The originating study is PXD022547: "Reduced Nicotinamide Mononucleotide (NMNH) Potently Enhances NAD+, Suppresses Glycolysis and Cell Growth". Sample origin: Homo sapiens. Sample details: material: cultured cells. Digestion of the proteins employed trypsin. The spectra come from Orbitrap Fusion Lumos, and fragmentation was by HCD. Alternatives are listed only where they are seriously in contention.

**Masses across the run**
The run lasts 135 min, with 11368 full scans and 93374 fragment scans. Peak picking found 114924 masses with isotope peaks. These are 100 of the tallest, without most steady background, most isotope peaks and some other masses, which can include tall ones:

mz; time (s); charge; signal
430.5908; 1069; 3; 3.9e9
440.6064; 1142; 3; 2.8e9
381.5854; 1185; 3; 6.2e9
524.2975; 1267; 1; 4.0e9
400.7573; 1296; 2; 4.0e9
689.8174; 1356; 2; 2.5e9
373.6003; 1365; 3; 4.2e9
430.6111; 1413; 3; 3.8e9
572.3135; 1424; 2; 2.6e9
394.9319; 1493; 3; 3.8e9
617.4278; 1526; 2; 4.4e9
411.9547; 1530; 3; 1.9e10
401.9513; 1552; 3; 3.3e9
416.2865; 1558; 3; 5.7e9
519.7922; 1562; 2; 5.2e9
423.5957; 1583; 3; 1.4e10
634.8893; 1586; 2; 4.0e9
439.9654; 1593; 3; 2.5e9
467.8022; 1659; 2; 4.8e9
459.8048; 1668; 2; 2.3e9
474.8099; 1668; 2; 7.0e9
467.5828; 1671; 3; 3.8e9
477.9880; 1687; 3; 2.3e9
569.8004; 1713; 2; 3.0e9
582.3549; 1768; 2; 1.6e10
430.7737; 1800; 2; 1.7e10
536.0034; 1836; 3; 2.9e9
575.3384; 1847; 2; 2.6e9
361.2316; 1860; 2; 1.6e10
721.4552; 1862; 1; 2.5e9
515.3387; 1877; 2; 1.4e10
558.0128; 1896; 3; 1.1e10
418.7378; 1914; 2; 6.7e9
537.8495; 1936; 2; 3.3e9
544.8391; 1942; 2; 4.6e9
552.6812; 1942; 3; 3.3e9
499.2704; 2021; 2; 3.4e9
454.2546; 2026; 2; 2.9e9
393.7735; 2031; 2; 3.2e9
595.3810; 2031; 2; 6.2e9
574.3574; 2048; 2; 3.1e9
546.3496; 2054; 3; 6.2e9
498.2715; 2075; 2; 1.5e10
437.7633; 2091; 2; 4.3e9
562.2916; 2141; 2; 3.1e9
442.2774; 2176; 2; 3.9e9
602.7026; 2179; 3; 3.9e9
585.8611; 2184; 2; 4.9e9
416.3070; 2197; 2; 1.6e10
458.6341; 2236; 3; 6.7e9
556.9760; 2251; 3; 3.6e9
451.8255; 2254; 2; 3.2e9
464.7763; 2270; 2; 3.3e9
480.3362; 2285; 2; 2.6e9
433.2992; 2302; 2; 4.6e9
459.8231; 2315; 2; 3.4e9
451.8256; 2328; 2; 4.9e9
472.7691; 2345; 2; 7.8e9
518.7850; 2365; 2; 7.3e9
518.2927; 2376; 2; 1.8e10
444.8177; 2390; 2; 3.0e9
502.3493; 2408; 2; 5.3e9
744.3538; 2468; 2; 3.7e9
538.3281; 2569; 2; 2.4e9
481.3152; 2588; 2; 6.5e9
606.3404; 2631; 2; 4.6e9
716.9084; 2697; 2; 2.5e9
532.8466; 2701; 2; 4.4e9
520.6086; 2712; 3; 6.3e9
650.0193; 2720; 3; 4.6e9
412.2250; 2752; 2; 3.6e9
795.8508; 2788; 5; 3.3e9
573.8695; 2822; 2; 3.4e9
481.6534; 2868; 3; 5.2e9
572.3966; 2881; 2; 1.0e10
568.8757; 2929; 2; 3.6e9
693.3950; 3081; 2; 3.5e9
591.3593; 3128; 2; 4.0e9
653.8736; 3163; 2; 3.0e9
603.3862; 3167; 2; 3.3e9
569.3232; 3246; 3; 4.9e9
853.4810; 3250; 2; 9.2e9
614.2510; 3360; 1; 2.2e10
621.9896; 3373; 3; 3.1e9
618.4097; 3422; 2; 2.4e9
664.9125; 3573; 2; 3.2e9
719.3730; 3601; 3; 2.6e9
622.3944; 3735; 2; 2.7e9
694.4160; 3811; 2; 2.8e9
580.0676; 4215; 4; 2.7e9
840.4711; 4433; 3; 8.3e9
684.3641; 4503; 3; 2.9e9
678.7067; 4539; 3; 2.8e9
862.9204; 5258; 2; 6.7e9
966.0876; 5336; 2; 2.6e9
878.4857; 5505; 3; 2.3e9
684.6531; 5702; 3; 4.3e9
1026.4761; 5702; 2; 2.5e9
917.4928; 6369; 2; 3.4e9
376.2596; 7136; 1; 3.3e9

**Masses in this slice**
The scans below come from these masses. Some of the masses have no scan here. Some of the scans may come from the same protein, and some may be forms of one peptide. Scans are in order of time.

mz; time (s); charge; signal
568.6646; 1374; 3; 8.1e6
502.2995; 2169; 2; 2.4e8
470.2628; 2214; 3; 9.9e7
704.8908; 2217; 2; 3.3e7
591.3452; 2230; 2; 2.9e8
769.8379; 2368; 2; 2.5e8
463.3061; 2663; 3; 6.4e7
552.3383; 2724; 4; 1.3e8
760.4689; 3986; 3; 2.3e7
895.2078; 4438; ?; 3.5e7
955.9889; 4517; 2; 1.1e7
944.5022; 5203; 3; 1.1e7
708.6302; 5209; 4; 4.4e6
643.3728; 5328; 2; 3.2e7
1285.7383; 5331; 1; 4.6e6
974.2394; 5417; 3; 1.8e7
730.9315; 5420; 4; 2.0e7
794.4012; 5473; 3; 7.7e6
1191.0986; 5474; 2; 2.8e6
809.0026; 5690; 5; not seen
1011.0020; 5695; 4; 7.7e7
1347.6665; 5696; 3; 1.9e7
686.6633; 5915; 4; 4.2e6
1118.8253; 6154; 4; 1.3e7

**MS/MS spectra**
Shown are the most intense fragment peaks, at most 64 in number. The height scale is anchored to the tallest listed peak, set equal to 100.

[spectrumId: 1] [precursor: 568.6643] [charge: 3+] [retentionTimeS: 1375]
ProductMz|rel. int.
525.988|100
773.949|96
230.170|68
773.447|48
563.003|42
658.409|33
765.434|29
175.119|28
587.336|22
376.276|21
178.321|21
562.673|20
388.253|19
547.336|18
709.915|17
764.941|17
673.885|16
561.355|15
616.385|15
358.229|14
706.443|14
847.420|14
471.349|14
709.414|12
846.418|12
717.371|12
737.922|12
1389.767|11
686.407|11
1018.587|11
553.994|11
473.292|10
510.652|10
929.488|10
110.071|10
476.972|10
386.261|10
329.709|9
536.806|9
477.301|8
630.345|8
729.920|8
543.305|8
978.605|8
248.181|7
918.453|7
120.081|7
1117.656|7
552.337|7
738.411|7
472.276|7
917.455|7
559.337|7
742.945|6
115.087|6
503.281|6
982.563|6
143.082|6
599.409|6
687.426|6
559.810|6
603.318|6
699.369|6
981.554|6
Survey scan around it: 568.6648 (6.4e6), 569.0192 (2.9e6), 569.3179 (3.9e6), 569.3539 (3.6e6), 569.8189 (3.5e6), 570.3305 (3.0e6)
Matches:
1. [TMT6plex]-QTQVNEATK[TMT6plex]AR, probability 0.99
Protein: U4/U6 small nuclear ribonucleoprotein Prp31 (PRPF31, Q8WWY3)
Peak assignments:
  175.12 y1
  230.17 cleaved tag
  358.23 b1
  388.25 y5^2+
  559.34 y8^2+
  587.34 b3
  658.41 a4
  673.89 y10^2+
  686.41 b4
  729.92 b9^2+
  765.43 b10^2+
  929.49 b6
  1018.59 y7
  1117.66 y8

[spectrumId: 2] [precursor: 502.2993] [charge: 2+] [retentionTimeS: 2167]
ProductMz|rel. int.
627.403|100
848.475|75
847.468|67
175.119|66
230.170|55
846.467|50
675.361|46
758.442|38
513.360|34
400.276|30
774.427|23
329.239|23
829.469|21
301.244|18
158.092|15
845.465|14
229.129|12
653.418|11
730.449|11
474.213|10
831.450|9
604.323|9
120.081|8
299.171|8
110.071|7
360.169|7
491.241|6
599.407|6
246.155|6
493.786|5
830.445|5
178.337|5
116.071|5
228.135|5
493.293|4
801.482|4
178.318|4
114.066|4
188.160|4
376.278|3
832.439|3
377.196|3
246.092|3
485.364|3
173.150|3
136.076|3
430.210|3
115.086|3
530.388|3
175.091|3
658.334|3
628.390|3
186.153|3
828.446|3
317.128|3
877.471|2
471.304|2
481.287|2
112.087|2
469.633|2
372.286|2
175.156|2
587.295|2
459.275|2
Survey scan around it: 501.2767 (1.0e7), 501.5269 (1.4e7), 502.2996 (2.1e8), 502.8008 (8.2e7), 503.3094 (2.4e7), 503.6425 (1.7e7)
Matches:
1. [TMT6plex]-VALNMAR, probability 0.99
Protein: Lymphokine-activated killer T-cell-originated protein kinase (PBK, Q96KB5)
Peak assignments:
  112.09 Imm-R-17
  158.09 y1-17
  175.12 y1
  228.14 int LN
  229.13 y2-17
  230.17 cleaved tag
  246.09 int NM
  246.16 y2
  299.17 int ALN
  301.24 a1
  317.13 int NMA
  329.24 b1
  360.17 y3-17
  377.20 y3
  400.28 b2
  430.21 int ALNM
  474.21 y4-17
  485.36 a3
  491.24 y4
  493.29 precursor-18^2+
  493.79 precursor-17^2+
  513.36 b3
  587.30 y5-17
  599.41 a4
  604.32 y5
  627.40 b4
  658.33 y6-17
  675.36 y6
  730.45 a5
  758.44 b5

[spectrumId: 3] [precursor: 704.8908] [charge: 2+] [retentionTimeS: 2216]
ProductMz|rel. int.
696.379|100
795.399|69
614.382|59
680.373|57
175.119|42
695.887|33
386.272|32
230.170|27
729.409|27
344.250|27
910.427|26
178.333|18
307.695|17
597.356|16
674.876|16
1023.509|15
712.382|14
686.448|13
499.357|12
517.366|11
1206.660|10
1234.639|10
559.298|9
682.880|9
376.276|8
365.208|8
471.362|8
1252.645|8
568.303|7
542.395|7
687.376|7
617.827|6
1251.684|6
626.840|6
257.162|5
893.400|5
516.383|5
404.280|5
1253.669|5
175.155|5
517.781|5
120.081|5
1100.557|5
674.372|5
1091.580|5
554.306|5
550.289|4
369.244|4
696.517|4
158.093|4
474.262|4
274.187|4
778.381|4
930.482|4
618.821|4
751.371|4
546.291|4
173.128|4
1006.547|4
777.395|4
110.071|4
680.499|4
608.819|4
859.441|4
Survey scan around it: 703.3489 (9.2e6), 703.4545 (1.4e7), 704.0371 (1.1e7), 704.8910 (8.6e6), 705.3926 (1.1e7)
Matches:
1. [TMT6plex]-RLN[Deamidated]DFASTVR, probability 0.99
Protein: Cytochrome c oxidase subunit 5A, mitochondrial (COX5A, P20674)
Peak assignments:
  120.08 Imm-F
  158.09 y1-17
  175.12 y1
  230.17 cleaved tag
  257.16 y2-17
  274.19 y2
  386.27 b1
  471.36 a2
  474.26 b6^2+
  499.36 b2
  517.78 b7^2+
  559.30 b8-18^2+
  568.30 b8^2+
  597.36 b3-17
  614.38 b3
  680.37 y6
  695.89 precursor-18^2+
  696.38 precursor-17^2+
  712.38 b4-17
  729.41 b4
  777.40 y7-18
  795.40 y7
  893.40 y8-17
  910.43 y8
  930.48 b6-17
  1023.51 y9

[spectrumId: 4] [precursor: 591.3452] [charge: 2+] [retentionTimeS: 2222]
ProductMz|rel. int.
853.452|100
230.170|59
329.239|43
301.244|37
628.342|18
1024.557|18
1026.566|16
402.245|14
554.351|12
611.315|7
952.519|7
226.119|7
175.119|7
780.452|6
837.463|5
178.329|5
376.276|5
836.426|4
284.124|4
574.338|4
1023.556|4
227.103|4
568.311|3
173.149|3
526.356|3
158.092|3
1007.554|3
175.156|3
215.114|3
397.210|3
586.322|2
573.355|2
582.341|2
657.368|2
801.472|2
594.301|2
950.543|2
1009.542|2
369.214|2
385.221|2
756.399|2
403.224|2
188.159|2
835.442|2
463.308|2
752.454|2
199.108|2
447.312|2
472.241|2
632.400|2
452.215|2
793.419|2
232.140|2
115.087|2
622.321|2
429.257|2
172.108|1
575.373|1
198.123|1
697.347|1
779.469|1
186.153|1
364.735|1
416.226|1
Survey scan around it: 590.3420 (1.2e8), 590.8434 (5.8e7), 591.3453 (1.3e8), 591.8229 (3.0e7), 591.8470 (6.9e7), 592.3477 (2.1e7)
Matches:
1. [TMT6plex]-VPQPEGLGR, probability 0.99
Protein: Isoform 4 of Plectin (PLEC, Q15149-4)
Peak assignments:
  158.09 y1-17
  175.12 y1
  198.12 int PQ-28
  199.11 int PE-28
  215.11 y2-17
  226.12 int PQ
  227.10 int PE
  230.17 cleaved tag
  232.14 y2
  284.12 int PEG
  301.24 a1
  329.24 b1
  385.22 y4-17
  397.21 int PEGL
  402.25 y4
  452.22 int PQPE
  526.36 a3
  554.35 b3
  582.34 precursor-18^2+
  611.32 y6-17
  622.32 int PQPEGL
  628.34 y6
  752.45 a5
  756.40 y7
  780.45 b5
  835.44 y8-18
  836.43 y8-17
  837.46 b6
  853.45 y8
  950.54 b7

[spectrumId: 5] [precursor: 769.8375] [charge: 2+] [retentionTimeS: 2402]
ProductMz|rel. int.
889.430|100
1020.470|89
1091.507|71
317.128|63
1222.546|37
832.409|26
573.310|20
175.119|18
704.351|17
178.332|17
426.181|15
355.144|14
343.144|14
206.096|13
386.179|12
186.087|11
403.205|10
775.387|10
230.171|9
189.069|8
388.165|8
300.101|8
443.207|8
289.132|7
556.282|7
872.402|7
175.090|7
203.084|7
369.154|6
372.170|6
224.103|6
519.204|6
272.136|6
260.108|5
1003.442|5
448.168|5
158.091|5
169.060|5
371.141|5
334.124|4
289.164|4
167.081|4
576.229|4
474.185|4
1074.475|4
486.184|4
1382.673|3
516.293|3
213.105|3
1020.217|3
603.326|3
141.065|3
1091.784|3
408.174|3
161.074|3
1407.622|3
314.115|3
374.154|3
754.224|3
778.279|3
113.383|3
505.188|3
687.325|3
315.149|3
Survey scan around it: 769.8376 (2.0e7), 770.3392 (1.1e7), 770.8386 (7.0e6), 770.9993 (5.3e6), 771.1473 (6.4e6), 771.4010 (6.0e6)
Matches: no peptide assigned

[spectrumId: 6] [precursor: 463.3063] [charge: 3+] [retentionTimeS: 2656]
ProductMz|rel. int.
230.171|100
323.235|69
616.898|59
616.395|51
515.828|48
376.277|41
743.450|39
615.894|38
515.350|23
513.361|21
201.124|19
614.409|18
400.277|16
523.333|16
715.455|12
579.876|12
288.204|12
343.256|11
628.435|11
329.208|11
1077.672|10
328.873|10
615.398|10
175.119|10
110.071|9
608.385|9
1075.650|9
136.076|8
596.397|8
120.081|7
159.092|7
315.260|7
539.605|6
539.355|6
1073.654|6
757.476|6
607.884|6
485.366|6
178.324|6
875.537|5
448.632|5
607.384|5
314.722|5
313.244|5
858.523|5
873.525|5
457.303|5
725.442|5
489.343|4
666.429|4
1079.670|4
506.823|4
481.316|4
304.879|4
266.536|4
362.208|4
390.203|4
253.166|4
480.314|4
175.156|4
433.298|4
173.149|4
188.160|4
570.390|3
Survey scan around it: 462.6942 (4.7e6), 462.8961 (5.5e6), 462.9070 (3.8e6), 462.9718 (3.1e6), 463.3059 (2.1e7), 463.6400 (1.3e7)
Matches:
1. [TMT6plex]-LGLTEIRK[TMT6plex], probability 0.99
Protein: U4/U6 small nuclear ribonucleoprotein Prp31 (PRPF31, Q8WWY3)
Peak assignments:
  230.17 cleaved tag
  314.72 y3-17^2+
  315.26 a1
  323.24 y3^2+
  343.26 b1
  376.28 y1
  400.28 b2
  457.30 precursor-18^3+
  485.37 a3
  506.82 b7^2+
  513.36 b3
  515.35 y2-17
  523.33 y7^2+
  596.40 b4-18
  614.41 b4
  628.44 y3-17
  715.46 a5
  725.44 b5-18
  743.45 b5
  757.48 y4-17
  858.52 y5-17

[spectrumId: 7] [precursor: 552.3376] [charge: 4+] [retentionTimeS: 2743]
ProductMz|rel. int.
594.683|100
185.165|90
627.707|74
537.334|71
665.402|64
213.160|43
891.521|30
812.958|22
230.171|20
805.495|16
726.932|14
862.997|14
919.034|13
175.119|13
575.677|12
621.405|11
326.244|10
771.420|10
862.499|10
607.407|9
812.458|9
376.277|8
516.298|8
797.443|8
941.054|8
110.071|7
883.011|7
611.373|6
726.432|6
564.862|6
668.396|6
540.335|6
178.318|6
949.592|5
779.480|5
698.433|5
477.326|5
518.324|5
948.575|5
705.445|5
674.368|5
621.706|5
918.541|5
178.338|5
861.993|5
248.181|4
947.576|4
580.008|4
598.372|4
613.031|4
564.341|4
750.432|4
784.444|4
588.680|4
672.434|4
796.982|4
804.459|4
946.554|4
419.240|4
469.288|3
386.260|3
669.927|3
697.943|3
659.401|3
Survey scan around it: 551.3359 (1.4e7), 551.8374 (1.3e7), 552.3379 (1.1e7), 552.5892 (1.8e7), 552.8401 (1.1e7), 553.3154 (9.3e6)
Matches:
1. LVLVGDGGTGK[TMT6plex]TTFVK[TMT6plex]R, probability 0.99
Protein: GTP-binding nuclear protein Ran (RAN, P62826)
Peak assignments:
  175.12 y1
  185.17 a2
  213.16 b2
  230.17 cleaved tag
  326.24 b3
  518.32 y10^3+
  537.33 y11^3+
  575.68 y12^3+
  594.68 y13^3+
  627.71 y14^3+
  665.40 y15^3+
  697.94 y8^2+
  796.98 y11-17^2+
  805.50 y11^2+
  812.46 b9
  883.01 y13-17^2+
  891.52 y13^2+
  941.05 y14^2+

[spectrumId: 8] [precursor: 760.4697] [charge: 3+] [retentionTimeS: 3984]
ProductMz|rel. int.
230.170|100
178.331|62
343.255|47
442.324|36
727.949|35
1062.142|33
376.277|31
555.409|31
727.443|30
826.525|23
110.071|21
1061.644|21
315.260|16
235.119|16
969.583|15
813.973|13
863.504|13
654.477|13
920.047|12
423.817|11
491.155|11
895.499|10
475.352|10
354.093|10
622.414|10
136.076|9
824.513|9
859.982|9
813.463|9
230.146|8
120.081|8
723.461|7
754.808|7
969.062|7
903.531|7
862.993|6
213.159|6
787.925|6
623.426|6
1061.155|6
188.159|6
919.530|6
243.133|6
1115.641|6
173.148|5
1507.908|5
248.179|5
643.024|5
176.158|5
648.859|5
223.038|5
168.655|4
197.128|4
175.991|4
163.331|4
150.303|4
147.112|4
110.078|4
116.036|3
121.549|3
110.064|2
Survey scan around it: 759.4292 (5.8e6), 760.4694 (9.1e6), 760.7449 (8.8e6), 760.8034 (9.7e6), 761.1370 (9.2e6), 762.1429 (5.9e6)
Matches:
1. [TMT6plex]-LVLVGDGGTGK[TMT6plex]TTFVK[TMT6plex], probability 0.99
Protein: GTP-binding nuclear protein Ran (RAN, P62826)
Peak assignments:
  120.08 Imm-F
  230.17 cleaved tag
  315.26 a1
  343.26 b1
  376.28 y1
  442.32 b2
  555.41 b3
  622.41 y3
  654.48 b4
  723.46 y4
  727.44 y10^2+
  727.95 y10^2+ M+1
  813.46 y12^2+
  824.51 y5
  826.53 b6

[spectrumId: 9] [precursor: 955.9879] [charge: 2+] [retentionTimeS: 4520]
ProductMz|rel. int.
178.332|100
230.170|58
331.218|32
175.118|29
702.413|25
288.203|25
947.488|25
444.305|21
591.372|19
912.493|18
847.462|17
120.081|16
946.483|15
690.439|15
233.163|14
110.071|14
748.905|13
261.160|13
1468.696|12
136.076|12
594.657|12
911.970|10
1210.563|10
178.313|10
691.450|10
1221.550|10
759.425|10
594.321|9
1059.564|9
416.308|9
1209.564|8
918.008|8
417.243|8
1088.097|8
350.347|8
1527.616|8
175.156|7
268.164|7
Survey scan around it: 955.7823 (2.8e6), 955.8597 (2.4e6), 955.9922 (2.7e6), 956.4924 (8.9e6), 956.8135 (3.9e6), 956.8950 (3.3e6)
Matches:
1. [TMT6plex]-TIFVC[Carbamidomethyl]DEDATLELR, probability 0.99
Protein: Glucosamine-6-phosphate deaminase 2 (GNPDA2, Q8TDQ7)
Peak assignments:
  120.08 Imm-F
  175.12 y1
  230.17 cleaved tag
  288.20 y2
  331.22 b1
  416.31 a2
  417.24 y3
  444.31 b2
  591.37 b3
  690.44 b4
  702.41 y6
  946.48 y8
  947.49 precursor-17^2+
  1209.56 b8
  1210.56 b8 M+1
  1221.55 y10

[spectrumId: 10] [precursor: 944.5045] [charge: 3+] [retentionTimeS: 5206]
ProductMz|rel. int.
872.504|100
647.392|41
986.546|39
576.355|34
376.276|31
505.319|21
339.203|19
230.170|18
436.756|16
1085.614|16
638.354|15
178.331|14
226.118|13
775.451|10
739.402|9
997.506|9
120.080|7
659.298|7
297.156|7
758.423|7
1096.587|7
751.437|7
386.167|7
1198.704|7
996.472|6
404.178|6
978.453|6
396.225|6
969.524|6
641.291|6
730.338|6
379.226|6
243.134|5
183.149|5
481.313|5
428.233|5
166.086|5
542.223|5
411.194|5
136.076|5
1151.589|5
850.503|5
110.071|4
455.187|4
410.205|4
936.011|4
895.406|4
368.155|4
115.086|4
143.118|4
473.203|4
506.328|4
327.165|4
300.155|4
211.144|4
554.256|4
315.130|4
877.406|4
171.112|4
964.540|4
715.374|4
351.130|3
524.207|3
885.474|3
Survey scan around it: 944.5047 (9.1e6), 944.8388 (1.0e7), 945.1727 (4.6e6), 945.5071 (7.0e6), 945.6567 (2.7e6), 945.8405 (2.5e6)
Matches:
1. SSGTASSVAFTPLQGLEIVNPQAAEK[TMT6plex], probability 0.90
Protein: U4/U6 small nuclear ribonucleoprotein Prp31 (PRPF31, Q8WWY3)
Peak assignments:
  120.08 Imm-F
  143.12 int VA-28
  171.11 int VA
  183.15 int PL-28
  211.14 int PL
  226.12 int PQ
  230.17 cleaved tag
  243.13 int LE
  297.16 int PQA
  300.16 int GLE
  315.13 b4-18
  339.20 int PLQ
  376.28 y1
  379.23 y5-18^2+
  386.17 b5-18
  396.23 int PLQG
  404.18 b5
  436.76 y6^2+
  473.20 b6-18
  505.32 y2
  576.36 y3
  638.35 int PLQGLE
  647.39 y4
  659.30 b8-18
  730.34 b9-18
  758.42 y5-17
  775.45 y5
  872.50 y6
  877.41 b10-18
  969.52 y7-17
  978.45 b11-18
  986.55 y7
  996.47 b11
  1085.61 y8
  1198.70 y9

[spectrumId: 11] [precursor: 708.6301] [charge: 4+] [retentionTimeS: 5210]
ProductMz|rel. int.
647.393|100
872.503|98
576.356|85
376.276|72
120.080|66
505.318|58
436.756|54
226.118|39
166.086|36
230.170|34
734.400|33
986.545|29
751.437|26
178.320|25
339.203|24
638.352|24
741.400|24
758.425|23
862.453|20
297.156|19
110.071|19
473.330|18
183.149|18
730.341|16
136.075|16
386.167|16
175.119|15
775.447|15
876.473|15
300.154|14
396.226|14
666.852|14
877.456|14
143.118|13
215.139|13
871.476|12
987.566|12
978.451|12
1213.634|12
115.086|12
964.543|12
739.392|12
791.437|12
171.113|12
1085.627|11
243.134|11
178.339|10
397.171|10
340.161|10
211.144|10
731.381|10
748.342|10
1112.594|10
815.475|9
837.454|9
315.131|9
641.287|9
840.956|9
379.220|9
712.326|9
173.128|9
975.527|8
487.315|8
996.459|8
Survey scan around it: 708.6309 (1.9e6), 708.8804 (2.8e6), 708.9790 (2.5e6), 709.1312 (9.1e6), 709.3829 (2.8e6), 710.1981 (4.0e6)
Same neutral mass as scan 10, in a different charge state and at about the same time. Shared peaks include that scan's y1, y2, y3, y4, y5, y6, y6^2+ and y7.
Matches:
1. SSGTASSVAFTPLQGLEIVNPQAAEK[TMT6plex], probability 0.90
Protein: U4/U6 small nuclear ribonucleoprotein Prp31 (PRPF31, Q8WWY3)
Peak assignments:
  120.08 Imm-F
  143.12 int VA-28
  171.11 int VA
  183.15 int PL-28
  211.14 int PL
  215.14 int LE-28
  226.12 int PQ
  230.17 cleaved tag
  243.13 int LE
  297.16 int PQA
  300.15 int GLE
  315.13 b4-18
  339.20 int PLQ
  340.16 int NPQ
  376.28 y1
  379.22 y5-18^2+
  386.17 b5-18
  396.23 int PLQG
  436.76 y6^2+
  505.32 y2
  576.36 y3
  638.35 int PLQGLE
  647.39 y4
  730.34 b9-18
  748.34 b9
  758.43 y5-17
  775.45 y5
  872.50 y6
  978.45 b11-18
  986.55 y7
  996.46 b11

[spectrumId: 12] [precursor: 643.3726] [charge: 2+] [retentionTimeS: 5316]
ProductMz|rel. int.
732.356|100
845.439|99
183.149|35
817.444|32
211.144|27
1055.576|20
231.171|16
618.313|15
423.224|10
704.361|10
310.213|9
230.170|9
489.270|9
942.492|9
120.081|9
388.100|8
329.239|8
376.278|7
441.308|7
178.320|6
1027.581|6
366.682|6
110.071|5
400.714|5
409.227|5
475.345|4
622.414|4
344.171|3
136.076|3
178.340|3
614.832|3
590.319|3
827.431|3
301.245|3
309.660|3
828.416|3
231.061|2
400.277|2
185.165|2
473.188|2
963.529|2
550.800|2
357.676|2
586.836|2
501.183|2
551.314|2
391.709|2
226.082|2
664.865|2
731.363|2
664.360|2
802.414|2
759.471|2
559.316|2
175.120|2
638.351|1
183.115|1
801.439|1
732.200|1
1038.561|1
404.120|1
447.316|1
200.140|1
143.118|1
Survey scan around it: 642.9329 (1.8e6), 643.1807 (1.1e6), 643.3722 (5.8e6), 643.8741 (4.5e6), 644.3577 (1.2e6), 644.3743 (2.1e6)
Matches:
1. [TMT6plex]-VC[Carbamidomethyl]ENIPIVL, probability 0.99
Protein: GTP-binding nuclear protein Ran (RAN, P62826)
Peak assignments:
  183.15 int IP-28
  211.14 int IP
  230.17 cleaved tag
  231.17 y2
  301.25 a1
  310.21 int PIV
  329.24 b1
  441.31 y4
  489.27 b2
  590.32 a3
  618.31 b3
  704.36 a4
  732.36 b4
  817.44 a5
  827.43 b5-18
  828.42 b5-17
  845.44 b5
  942.49 b6
  1027.58 a7
  1055.58 b7

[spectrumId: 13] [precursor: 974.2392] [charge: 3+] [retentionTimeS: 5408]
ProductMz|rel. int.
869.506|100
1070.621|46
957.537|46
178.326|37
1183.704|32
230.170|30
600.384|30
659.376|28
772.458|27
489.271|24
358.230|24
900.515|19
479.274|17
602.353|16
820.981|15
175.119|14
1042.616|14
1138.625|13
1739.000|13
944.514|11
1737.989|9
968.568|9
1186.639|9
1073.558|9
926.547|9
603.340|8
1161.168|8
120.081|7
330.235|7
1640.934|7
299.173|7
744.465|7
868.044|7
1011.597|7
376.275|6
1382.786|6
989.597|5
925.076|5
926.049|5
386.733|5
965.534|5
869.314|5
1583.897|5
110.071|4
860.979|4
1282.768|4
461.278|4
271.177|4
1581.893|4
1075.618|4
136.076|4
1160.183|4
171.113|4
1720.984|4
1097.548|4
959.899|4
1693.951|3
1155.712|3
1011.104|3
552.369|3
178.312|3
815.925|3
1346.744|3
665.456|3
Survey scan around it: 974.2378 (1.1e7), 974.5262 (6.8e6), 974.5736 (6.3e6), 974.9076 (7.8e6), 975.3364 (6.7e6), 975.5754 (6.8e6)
Matches:
1. [TMT6plex]-QMLGLQGLLPPK[TMT6plex]IETQDIQALR, probability 0.99
Protein: NAD-dependent malic enzyme, mitochondrial (ME2, P23368)
Peak assignments:
  171.11 int LG
  175.12 y1
  230.17 cleaved tag
  271.18 y2-17
  299.17 int GLQ
  330.24 a1
  358.23 b1
  461.28 a2
  489.27 b2
  552.37 int PPK[TMT6plex]
  600.38 y5
  602.35 b3
  659.38 b4
  665.46 int LPPK[TMT6plex]
  744.47 a5
  772.46 b5
  820.98 y12^2+
  868.04 b12^2+
  869.51 y13^2+
  900.52 b6
  926.05 y14^2+
  926.55 int PK[TMT6plex]IETQ
  944.51 y8
  957.54 b7
  968.57 precursor-17^3+
  1011.10 y16^2+
  1011.60 y16^2+ M+1
  1070.62 b8
  1073.56 y9
  1155.71 a9
  1160.18 y19^2+
  1161.17 b17^2+
  1183.70 b9
  1186.64 y10
  1720.98 y13-17
  1737.99 y13
  1739.00 y13 M+1

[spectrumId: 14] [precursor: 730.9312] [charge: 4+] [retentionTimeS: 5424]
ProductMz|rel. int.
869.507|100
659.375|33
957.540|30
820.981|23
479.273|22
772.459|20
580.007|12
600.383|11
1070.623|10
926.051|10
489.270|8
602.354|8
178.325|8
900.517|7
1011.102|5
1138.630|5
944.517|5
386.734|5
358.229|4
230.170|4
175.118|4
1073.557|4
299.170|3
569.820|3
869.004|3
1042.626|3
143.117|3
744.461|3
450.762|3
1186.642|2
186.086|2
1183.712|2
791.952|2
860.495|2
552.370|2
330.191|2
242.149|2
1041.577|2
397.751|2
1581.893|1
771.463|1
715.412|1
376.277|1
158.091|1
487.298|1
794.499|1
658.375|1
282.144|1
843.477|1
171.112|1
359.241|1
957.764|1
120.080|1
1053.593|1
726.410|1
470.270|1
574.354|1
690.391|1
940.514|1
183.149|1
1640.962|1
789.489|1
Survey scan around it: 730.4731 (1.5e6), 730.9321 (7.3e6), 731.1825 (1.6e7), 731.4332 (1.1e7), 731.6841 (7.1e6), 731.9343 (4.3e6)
Same neutral mass as scan 13, in a different charge state and at about the same time. Recurring here: scan 13's y5, y8, y9, y10, y12^2+, y13^2+, y14^2+ and y16^2+.
Matches:
1. [TMT6plex]-QMLGLQGLLPPK[TMT6plex]IETQDIQALR, probability 0.99
Protein: NAD-dependent malic enzyme, mitochondrial (ME2, P23368)
Peak assignments:
  143.12 int LG-28
  158.09 y1-17
  171.11 int LG
  175.12 y1
  186.09 int QG
  230.17 cleaved tag
  242.15 int LQ
  299.17 int GLQ
  358.23 b1
  359.24 y3
  470.27 y4-17
  487.30 y4
  489.27 b2
  552.37 int PPK[TMT6plex]
  574.35 a3
  580.01 y13^3+
  600.38 y5
  602.35 b3
  659.38 b4
  715.41 y6
  744.46 a5
  772.46 b5
  794.50 int PPK[TMT6plex]IE
  820.98 y12^2+
  843.48 y7
  860.50 y13-18^2+
  869.51 y13^2+
  900.52 b6
  926.05 y14^2+
  940.51 b7-17
  944.52 y8
  957.54 b7
  1011.10 y16^2+
  1042.63 a8
  1053.59 b8-17
  1070.62 b8
  1073.56 y9
  1183.71 b9
  1186.64 y10
  1640.96 y12

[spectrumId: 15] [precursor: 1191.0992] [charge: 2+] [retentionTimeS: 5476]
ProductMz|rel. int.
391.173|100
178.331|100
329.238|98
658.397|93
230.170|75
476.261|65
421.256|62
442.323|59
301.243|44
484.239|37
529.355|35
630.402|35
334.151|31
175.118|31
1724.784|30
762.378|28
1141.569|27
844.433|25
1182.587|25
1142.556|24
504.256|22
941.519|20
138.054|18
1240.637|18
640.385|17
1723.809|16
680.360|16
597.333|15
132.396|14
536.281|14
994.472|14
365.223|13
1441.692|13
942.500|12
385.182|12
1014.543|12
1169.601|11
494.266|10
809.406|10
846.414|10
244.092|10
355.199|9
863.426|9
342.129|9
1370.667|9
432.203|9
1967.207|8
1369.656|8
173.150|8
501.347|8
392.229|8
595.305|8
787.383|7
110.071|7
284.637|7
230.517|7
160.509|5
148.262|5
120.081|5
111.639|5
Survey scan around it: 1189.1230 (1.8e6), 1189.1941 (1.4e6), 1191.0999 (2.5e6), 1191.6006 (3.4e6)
Matches:
1. [TMT6plex]-VISEPGEAEVFMTPEDFVR, probability 0.99
Protein: Calcium uptake protein 1, mitochondrial (MICU1, Q9BPX6)
Peak assignments:
  120.08 Imm-F
  175.12 y1
  230.17 cleaved tag
  301.24 a1
  329.24 b1
  342.13 int PED
  421.26 y3
  442.32 b2
  529.36 b3
  536.28 y4
  630.40 a4
  640.39 b4-18
  658.40 b4
  762.38 y6
  863.43 y7
  941.52 b7
  994.47 y8
  1182.59 precursor-17^2+
  1369.66 y11
  1370.67 y11 M+1
  1723.81 y15

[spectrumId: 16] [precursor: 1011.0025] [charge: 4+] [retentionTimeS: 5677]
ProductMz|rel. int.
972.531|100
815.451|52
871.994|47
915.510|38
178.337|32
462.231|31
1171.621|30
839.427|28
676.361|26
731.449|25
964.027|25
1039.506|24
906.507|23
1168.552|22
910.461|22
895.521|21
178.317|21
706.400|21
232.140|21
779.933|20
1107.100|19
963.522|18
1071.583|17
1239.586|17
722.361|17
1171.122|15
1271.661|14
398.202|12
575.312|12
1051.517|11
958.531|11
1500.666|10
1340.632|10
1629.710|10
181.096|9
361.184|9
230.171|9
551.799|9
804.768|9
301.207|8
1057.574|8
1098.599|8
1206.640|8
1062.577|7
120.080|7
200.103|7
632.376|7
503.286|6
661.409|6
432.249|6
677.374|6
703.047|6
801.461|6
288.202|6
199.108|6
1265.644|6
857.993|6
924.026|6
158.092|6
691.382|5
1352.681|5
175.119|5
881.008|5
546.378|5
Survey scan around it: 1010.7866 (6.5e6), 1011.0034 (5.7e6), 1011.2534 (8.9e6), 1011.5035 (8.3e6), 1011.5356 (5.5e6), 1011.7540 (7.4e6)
Matches:
1. [TMT6plex]-AMASINERPVIFALSNPTAQAEC[Carbamidomethyl]TAEEAYTLTEGR, probability 0.99
Protein: NAD-dependent malic enzyme, mitochondrial (ME2, P23368)
Peak assignments:
  120.08 Imm-F
  158.09 y1-17
  175.12 y1
  181.10 y3^2+
  199.11 int PT
  200.10 int AQ
  230.17 cleaved tag
  232.14 y2
  301.21 b1
  361.18 y3
  398.20 int PTAQ
  432.25 b2
  462.23 y4
  503.29 b3
  551.80 b8^2+
  575.31 y5
  676.36 y6
  706.40 b11^2+
  779.93 b12^2+
  815.45 b13^2+
  839.43 y7
  871.99 b14^2+
  906.51 b15-18^2+
  910.46 y8
  915.51 b15^2+
  963.52 b16-18^2+
  964.03 b16-17^2+
  972.53 b16^2+
  1039.51 y9
  1062.58 b18-18^2+
  1071.58 b18^2+
  1107.10 b19^2+
  1168.55 y10
  1171.12 b20^2+
  1171.62 b20^2+ M+1
  1206.64 b21^2+
  1239.59 y11
  1340.63 y12
  1500.67 y13
  1629.71 y14

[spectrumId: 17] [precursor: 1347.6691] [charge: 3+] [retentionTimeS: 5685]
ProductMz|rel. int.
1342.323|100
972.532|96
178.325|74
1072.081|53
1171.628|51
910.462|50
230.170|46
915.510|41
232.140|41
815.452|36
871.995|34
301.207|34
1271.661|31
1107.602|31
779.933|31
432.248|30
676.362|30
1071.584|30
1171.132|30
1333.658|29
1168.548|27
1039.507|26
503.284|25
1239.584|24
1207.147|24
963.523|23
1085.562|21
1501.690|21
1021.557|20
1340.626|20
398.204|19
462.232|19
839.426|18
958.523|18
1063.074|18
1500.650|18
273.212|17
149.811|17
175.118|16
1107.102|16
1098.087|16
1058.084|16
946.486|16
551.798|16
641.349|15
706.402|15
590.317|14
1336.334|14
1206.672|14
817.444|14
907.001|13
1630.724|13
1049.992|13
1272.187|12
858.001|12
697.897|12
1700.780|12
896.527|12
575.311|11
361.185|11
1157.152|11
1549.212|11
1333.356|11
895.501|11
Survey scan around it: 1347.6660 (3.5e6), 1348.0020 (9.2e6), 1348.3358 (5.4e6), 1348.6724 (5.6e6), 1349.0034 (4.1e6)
The same neutral mass as scan 16, at another charge and at about the same time. Shared peaks include scan 16's y6, y7, y8, y9, y10, y11, y12 and y13.
Matches:
1. [TMT6plex]-AMASINERPVIFALSNPTAQAEC[Carbamidomethyl]TAEEAYTLTEGR, probability 0.99
Protein: NAD-dependent malic enzyme, mitochondrial (ME2, P23368)
Peak assignments:
  175.12 y1
  230.17 cleaved tag
  232.14 y2
  273.21 a1
  301.21 b1
  361.19 y3
  398.20 int PTAQ
  432.25 b2
  462.23 y4
  503.28 b3
  551.80 b8^2+
  575.31 y5
  590.32 b4
  641.35 b10-17^2+
  676.36 y6
  706.40 b11^2+
  779.93 b12^2+
  815.45 b13^2+
  817.44 b6
  839.43 y7
  872.00 b14^2+
  907.00 b15-17^2+
  910.46 y8
  915.51 b15^2+
  946.49 b7
  963.52 b16-18^2+
  972.53 b16^2+
  1039.51 y9
  1063.07 b18-17^2+
  1071.58 b18^2+
  1072.08 b18^2+ M+1
  1085.56 b8-17
  1098.09 b19-18^2+
  1107.10 b19^2+
  1107.60 b19^2+ M+1
  1168.55 y10
  1171.13 b20^2+
  1171.63 b20^2+ M+1
  1239.58 y11
  1340.63 y12
  1500.65 y13

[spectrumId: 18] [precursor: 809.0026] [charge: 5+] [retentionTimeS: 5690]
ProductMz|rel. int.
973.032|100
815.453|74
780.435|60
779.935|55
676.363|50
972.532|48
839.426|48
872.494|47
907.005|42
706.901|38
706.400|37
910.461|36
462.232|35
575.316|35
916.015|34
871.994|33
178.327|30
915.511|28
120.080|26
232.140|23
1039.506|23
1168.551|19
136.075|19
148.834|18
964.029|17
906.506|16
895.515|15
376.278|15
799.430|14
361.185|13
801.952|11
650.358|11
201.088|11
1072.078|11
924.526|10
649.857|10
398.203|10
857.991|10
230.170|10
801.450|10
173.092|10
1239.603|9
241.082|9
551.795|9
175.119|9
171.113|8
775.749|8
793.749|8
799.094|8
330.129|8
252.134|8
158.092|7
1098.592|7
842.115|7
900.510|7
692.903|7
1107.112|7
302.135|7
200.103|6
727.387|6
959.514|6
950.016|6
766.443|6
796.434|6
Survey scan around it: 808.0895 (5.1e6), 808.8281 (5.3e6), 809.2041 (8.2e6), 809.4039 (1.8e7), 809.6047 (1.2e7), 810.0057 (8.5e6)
Same neutral mass as scan 16, at another charge and at about the same time. Recurring here: that scan's y3, y4, y5, y6, y7, y8, y9 and y10.
Matches:
1. [TMT6plex]-AMASINERPVIFALSNPTAQAEC[Carbamidomethyl]TAEEAYTLTEGR, probability 0.99
Protein: NAD-dependent malic enzyme, mitochondrial (ME2, P23368)
Peak assignments:
  120.08 Imm-F
  136.08 Imm-Y
  158.09 y1-17
  173.09 int TA
  175.12 y1
  200.10 int AQ
  201.09 int AE
  230.17 cleaved tag
  232.14 y2
  302.14 int TAE
  330.13 int AEE
  361.19 y3
  398.20 int PTAQ
  462.23 y4
  551.80 b8^2+
  575.32 y5
  649.86 b10^2+
  650.36 b10^2+ M+1
  676.36 y6
  706.40 b11^2+
  706.90 b11^2+ M+1
  779.94 b12^2+
  780.44 b12^2+ M+1
  799.43 b6-18
  815.45 b13^2+
  839.43 y7
  871.99 b14^2+
  872.49 b14^2+ M+1
  906.51 b15-18^2+
  907.01 b15-17^2+
  910.46 y8
  915.51 b15^2+
  916.02 b15^2+ M+1
  964.03 b16-17^2+
  972.53 b16^2+
  973.03 b16^2+ M+1
  1039.51 y9
  1098.59 b19-17^2+
  1107.11 b19^2+
  1168.55 y10

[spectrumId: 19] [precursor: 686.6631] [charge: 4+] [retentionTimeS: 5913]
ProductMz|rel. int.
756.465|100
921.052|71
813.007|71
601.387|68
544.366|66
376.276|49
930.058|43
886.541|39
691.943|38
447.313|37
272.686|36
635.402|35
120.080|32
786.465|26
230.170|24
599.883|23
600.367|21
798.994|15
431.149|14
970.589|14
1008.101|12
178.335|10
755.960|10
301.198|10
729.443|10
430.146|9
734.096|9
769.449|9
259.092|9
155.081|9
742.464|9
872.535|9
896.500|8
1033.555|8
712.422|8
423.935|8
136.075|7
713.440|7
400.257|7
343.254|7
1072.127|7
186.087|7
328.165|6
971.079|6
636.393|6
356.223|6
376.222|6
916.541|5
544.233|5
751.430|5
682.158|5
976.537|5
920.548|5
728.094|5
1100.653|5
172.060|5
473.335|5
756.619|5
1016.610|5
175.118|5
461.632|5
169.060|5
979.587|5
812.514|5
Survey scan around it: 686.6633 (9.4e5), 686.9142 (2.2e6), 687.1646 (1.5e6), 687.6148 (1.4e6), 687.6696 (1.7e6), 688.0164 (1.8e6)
Matches:
1. [TMT6plex]-IQEIQK[TMT6plex]AIELFSVGQGPAK[TMT6plex], probability 0.99
Protein: Glycylpeptide N-tetradecanoyltransferase 1 (NMT1, P30419)
Peak assignments:
  120.08 Imm-F
  155.08 int GP
  186.09 int GQ
  230.17 cleaved tag
  272.69 y3^2+
  301.20 y4^2+
  343.25 b1
  376.28 y1
  447.31 y2
  544.37 y3
  599.88 b6^2+
  601.39 y4
  635.40 b7^2+
  682.16 precursor-18^4+
  691.94 b8^2+
  712.42 y5-17
  713.44 b4
  729.44 y5
  756.47 b9^2+
  769.45 y6-17
  786.47 y6
  813.01 b10^2+
  886.54 b11^2+
  921.05 b12-18^2+
  930.06 b12^2+
  970.59 b13-18^2+
  971.08 b13-17^2+
  979.59 b13^2+
  1008.10 b14^2+
  1072.13 b15^2+

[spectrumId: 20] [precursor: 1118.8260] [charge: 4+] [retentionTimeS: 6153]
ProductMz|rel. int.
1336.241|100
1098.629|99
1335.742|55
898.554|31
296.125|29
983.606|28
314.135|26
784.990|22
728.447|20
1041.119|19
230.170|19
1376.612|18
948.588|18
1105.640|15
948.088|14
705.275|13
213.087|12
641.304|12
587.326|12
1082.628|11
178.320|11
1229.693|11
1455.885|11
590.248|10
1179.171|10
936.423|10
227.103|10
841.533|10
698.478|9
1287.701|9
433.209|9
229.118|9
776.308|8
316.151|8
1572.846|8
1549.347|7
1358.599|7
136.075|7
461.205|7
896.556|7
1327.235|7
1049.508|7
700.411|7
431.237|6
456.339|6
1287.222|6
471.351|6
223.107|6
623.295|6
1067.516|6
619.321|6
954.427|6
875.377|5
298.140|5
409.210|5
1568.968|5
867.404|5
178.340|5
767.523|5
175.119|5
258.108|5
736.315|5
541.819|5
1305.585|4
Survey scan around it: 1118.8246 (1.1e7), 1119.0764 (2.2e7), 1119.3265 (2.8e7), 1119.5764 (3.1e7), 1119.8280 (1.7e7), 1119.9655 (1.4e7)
Matches:
1. IDSYQEPFTHSAPESIPDTFEDAVNILK[TMT6plex]PSTIIGVAGAGR, probability 0.99
Protein: NAD-dependent malic enzyme, mitochondrial (ME2, P23368)
Peak assignments:
  136.08 Imm-Y
  175.12 y1
  213.09 int PD
  227.10 int EP
  229.12 b2
  230.17 cleaved tag
  258.11 int QE
  296.13 int PES-18
  298.14 b3-18
  314.14 int PES
  316.15 b3
  431.24 y5
  461.21 b4-18
  471.35 int LK[TMT6plex]
  587.33 y7
  590.25 b5-17
  641.30 int PFTHSA
  698.48 int NILK[TMT6plex]
  700.41 y8
  705.28 int PDTFED
  728.45 y13^2+
  736.32 b6
  784.99 y14^2+
  841.53 y15^2+
  898.55 y16^2+
  948.09 y17^2+
  948.59 y17^2+ M+1
  983.61 y18^2+
  1041.12 y19^2+
  1098.63 y12
  1105.64 y20^2+
  1179.17 y21^2+
  1229.69 y22^2+
  1287.22 y23^2+
  1305.59 b11
  1327.24 y24-17^2+
  1335.74 y24^2+
  1336.24 y24^2+ M+1
  1358.60 b12-18
  1376.61 b12
  1455.89 y13
  1568.97 y14

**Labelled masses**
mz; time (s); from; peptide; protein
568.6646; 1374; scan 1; [TMT6plex]-QTQVNEATK[TMT6plex]AR; PRPF31
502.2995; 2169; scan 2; [TMT6plex]-VALNMAR; PBK
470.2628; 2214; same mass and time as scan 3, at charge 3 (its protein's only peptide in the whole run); [TMT6plex]-RLN[Deamidated]DFASTVR; COX5A (rests on one peptide)
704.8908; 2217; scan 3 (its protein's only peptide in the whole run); [TMT6plex]-RLN[Deamidated]DFASTVR; COX5A (rests on one peptide)
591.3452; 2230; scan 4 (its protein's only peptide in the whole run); [TMT6plex]-VPQPEGLGR; PLEC (rests on one peptide)
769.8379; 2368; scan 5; unassigned; -
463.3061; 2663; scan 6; [TMT6plex]-LGLTEIRK[TMT6plex]; PRPF31
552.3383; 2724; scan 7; LVLVGDGGTGK[TMT6plex]TTFVK[TMT6plex]R; RAN
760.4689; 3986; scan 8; [TMT6plex]-LVLVGDGGTGK[TMT6plex]TTFVK[TMT6plex]; RAN
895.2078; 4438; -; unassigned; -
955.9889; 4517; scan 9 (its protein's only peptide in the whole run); [TMT6plex]-TIFVC[Carbamidomethyl]DEDATLELR; GNPDA2 (rests on one peptide)
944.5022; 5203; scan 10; SSGTASSVAFTPLQGLEIVNPQAAEK[TMT6plex]; PRPF31
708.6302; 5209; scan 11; SSGTASSVAFTPLQGLEIVNPQAAEK[TMT6plex]; PRPF31
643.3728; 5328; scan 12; [TMT6plex]-VC[Carbamidomethyl]ENIPIVL; RAN
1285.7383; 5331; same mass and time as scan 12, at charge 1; [TMT6plex]-VC[Carbamidomethyl]ENIPIVL; RAN
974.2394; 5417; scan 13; [TMT6plex]-QMLGLQGLLPPK[TMT6plex]IETQDIQALR; ME2
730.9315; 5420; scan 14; [TMT6plex]-QMLGLQGLLPPK[TMT6plex]IETQDIQALR; ME2
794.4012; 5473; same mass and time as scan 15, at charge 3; [TMT6plex]-VISEPGEAEVFMTPEDFVR; MICU1
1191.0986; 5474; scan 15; [TMT6plex]-VISEPGEAEVFMTPEDFVR; MICU1
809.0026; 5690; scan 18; [TMT6plex]-AMASINERPVIFALSNPTAQAEC[Carbamidomethyl]TAEEAYTLTEGR; ME2
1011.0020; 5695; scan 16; [TMT6plex]-AMASINERPVIFALSNPTAQAEC[Carbamidomethyl]TAEEAYTLTEGR; ME2
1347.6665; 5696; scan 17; [TMT6plex]-AMASINERPVIFALSNPTAQAEC[Carbamidomethyl]TAEEAYTLTEGR; ME2
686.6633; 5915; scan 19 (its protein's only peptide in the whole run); [TMT6plex]-IQEIQK[TMT6plex]AIELFSVGQGPAK[TMT6plex]; NMT1 (rests on one peptide)
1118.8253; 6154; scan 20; IDSYQEPFTHSAPESIPDTFEDAVNILK[TMT6plex]PSTIIGVAGAGR; ME2

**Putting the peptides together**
- Scans 1, 6, 10 and 11: 3 peptides of U4/U6 small nuclear ribonucleoprotein Prp31 (PRPF31, Q8WWY3). These scans cover residues 366-373, 409-419 and 445-470 of its 499 residues.
- Scans 7, 8 and 12: 3 peptides of GTP-binding nuclear protein Ran (RAN, P62826). These scans cover residues 13-29 and 111-119 of its 216 residues.
- Scans 13, 14, 16, 17, 18 and 20: 3 peptides of NAD-dependent malic enzyme, mitochondrial (ME2, P23368). These scans cover residues 46-67, 358-397 and 406-440 of its 584 residues.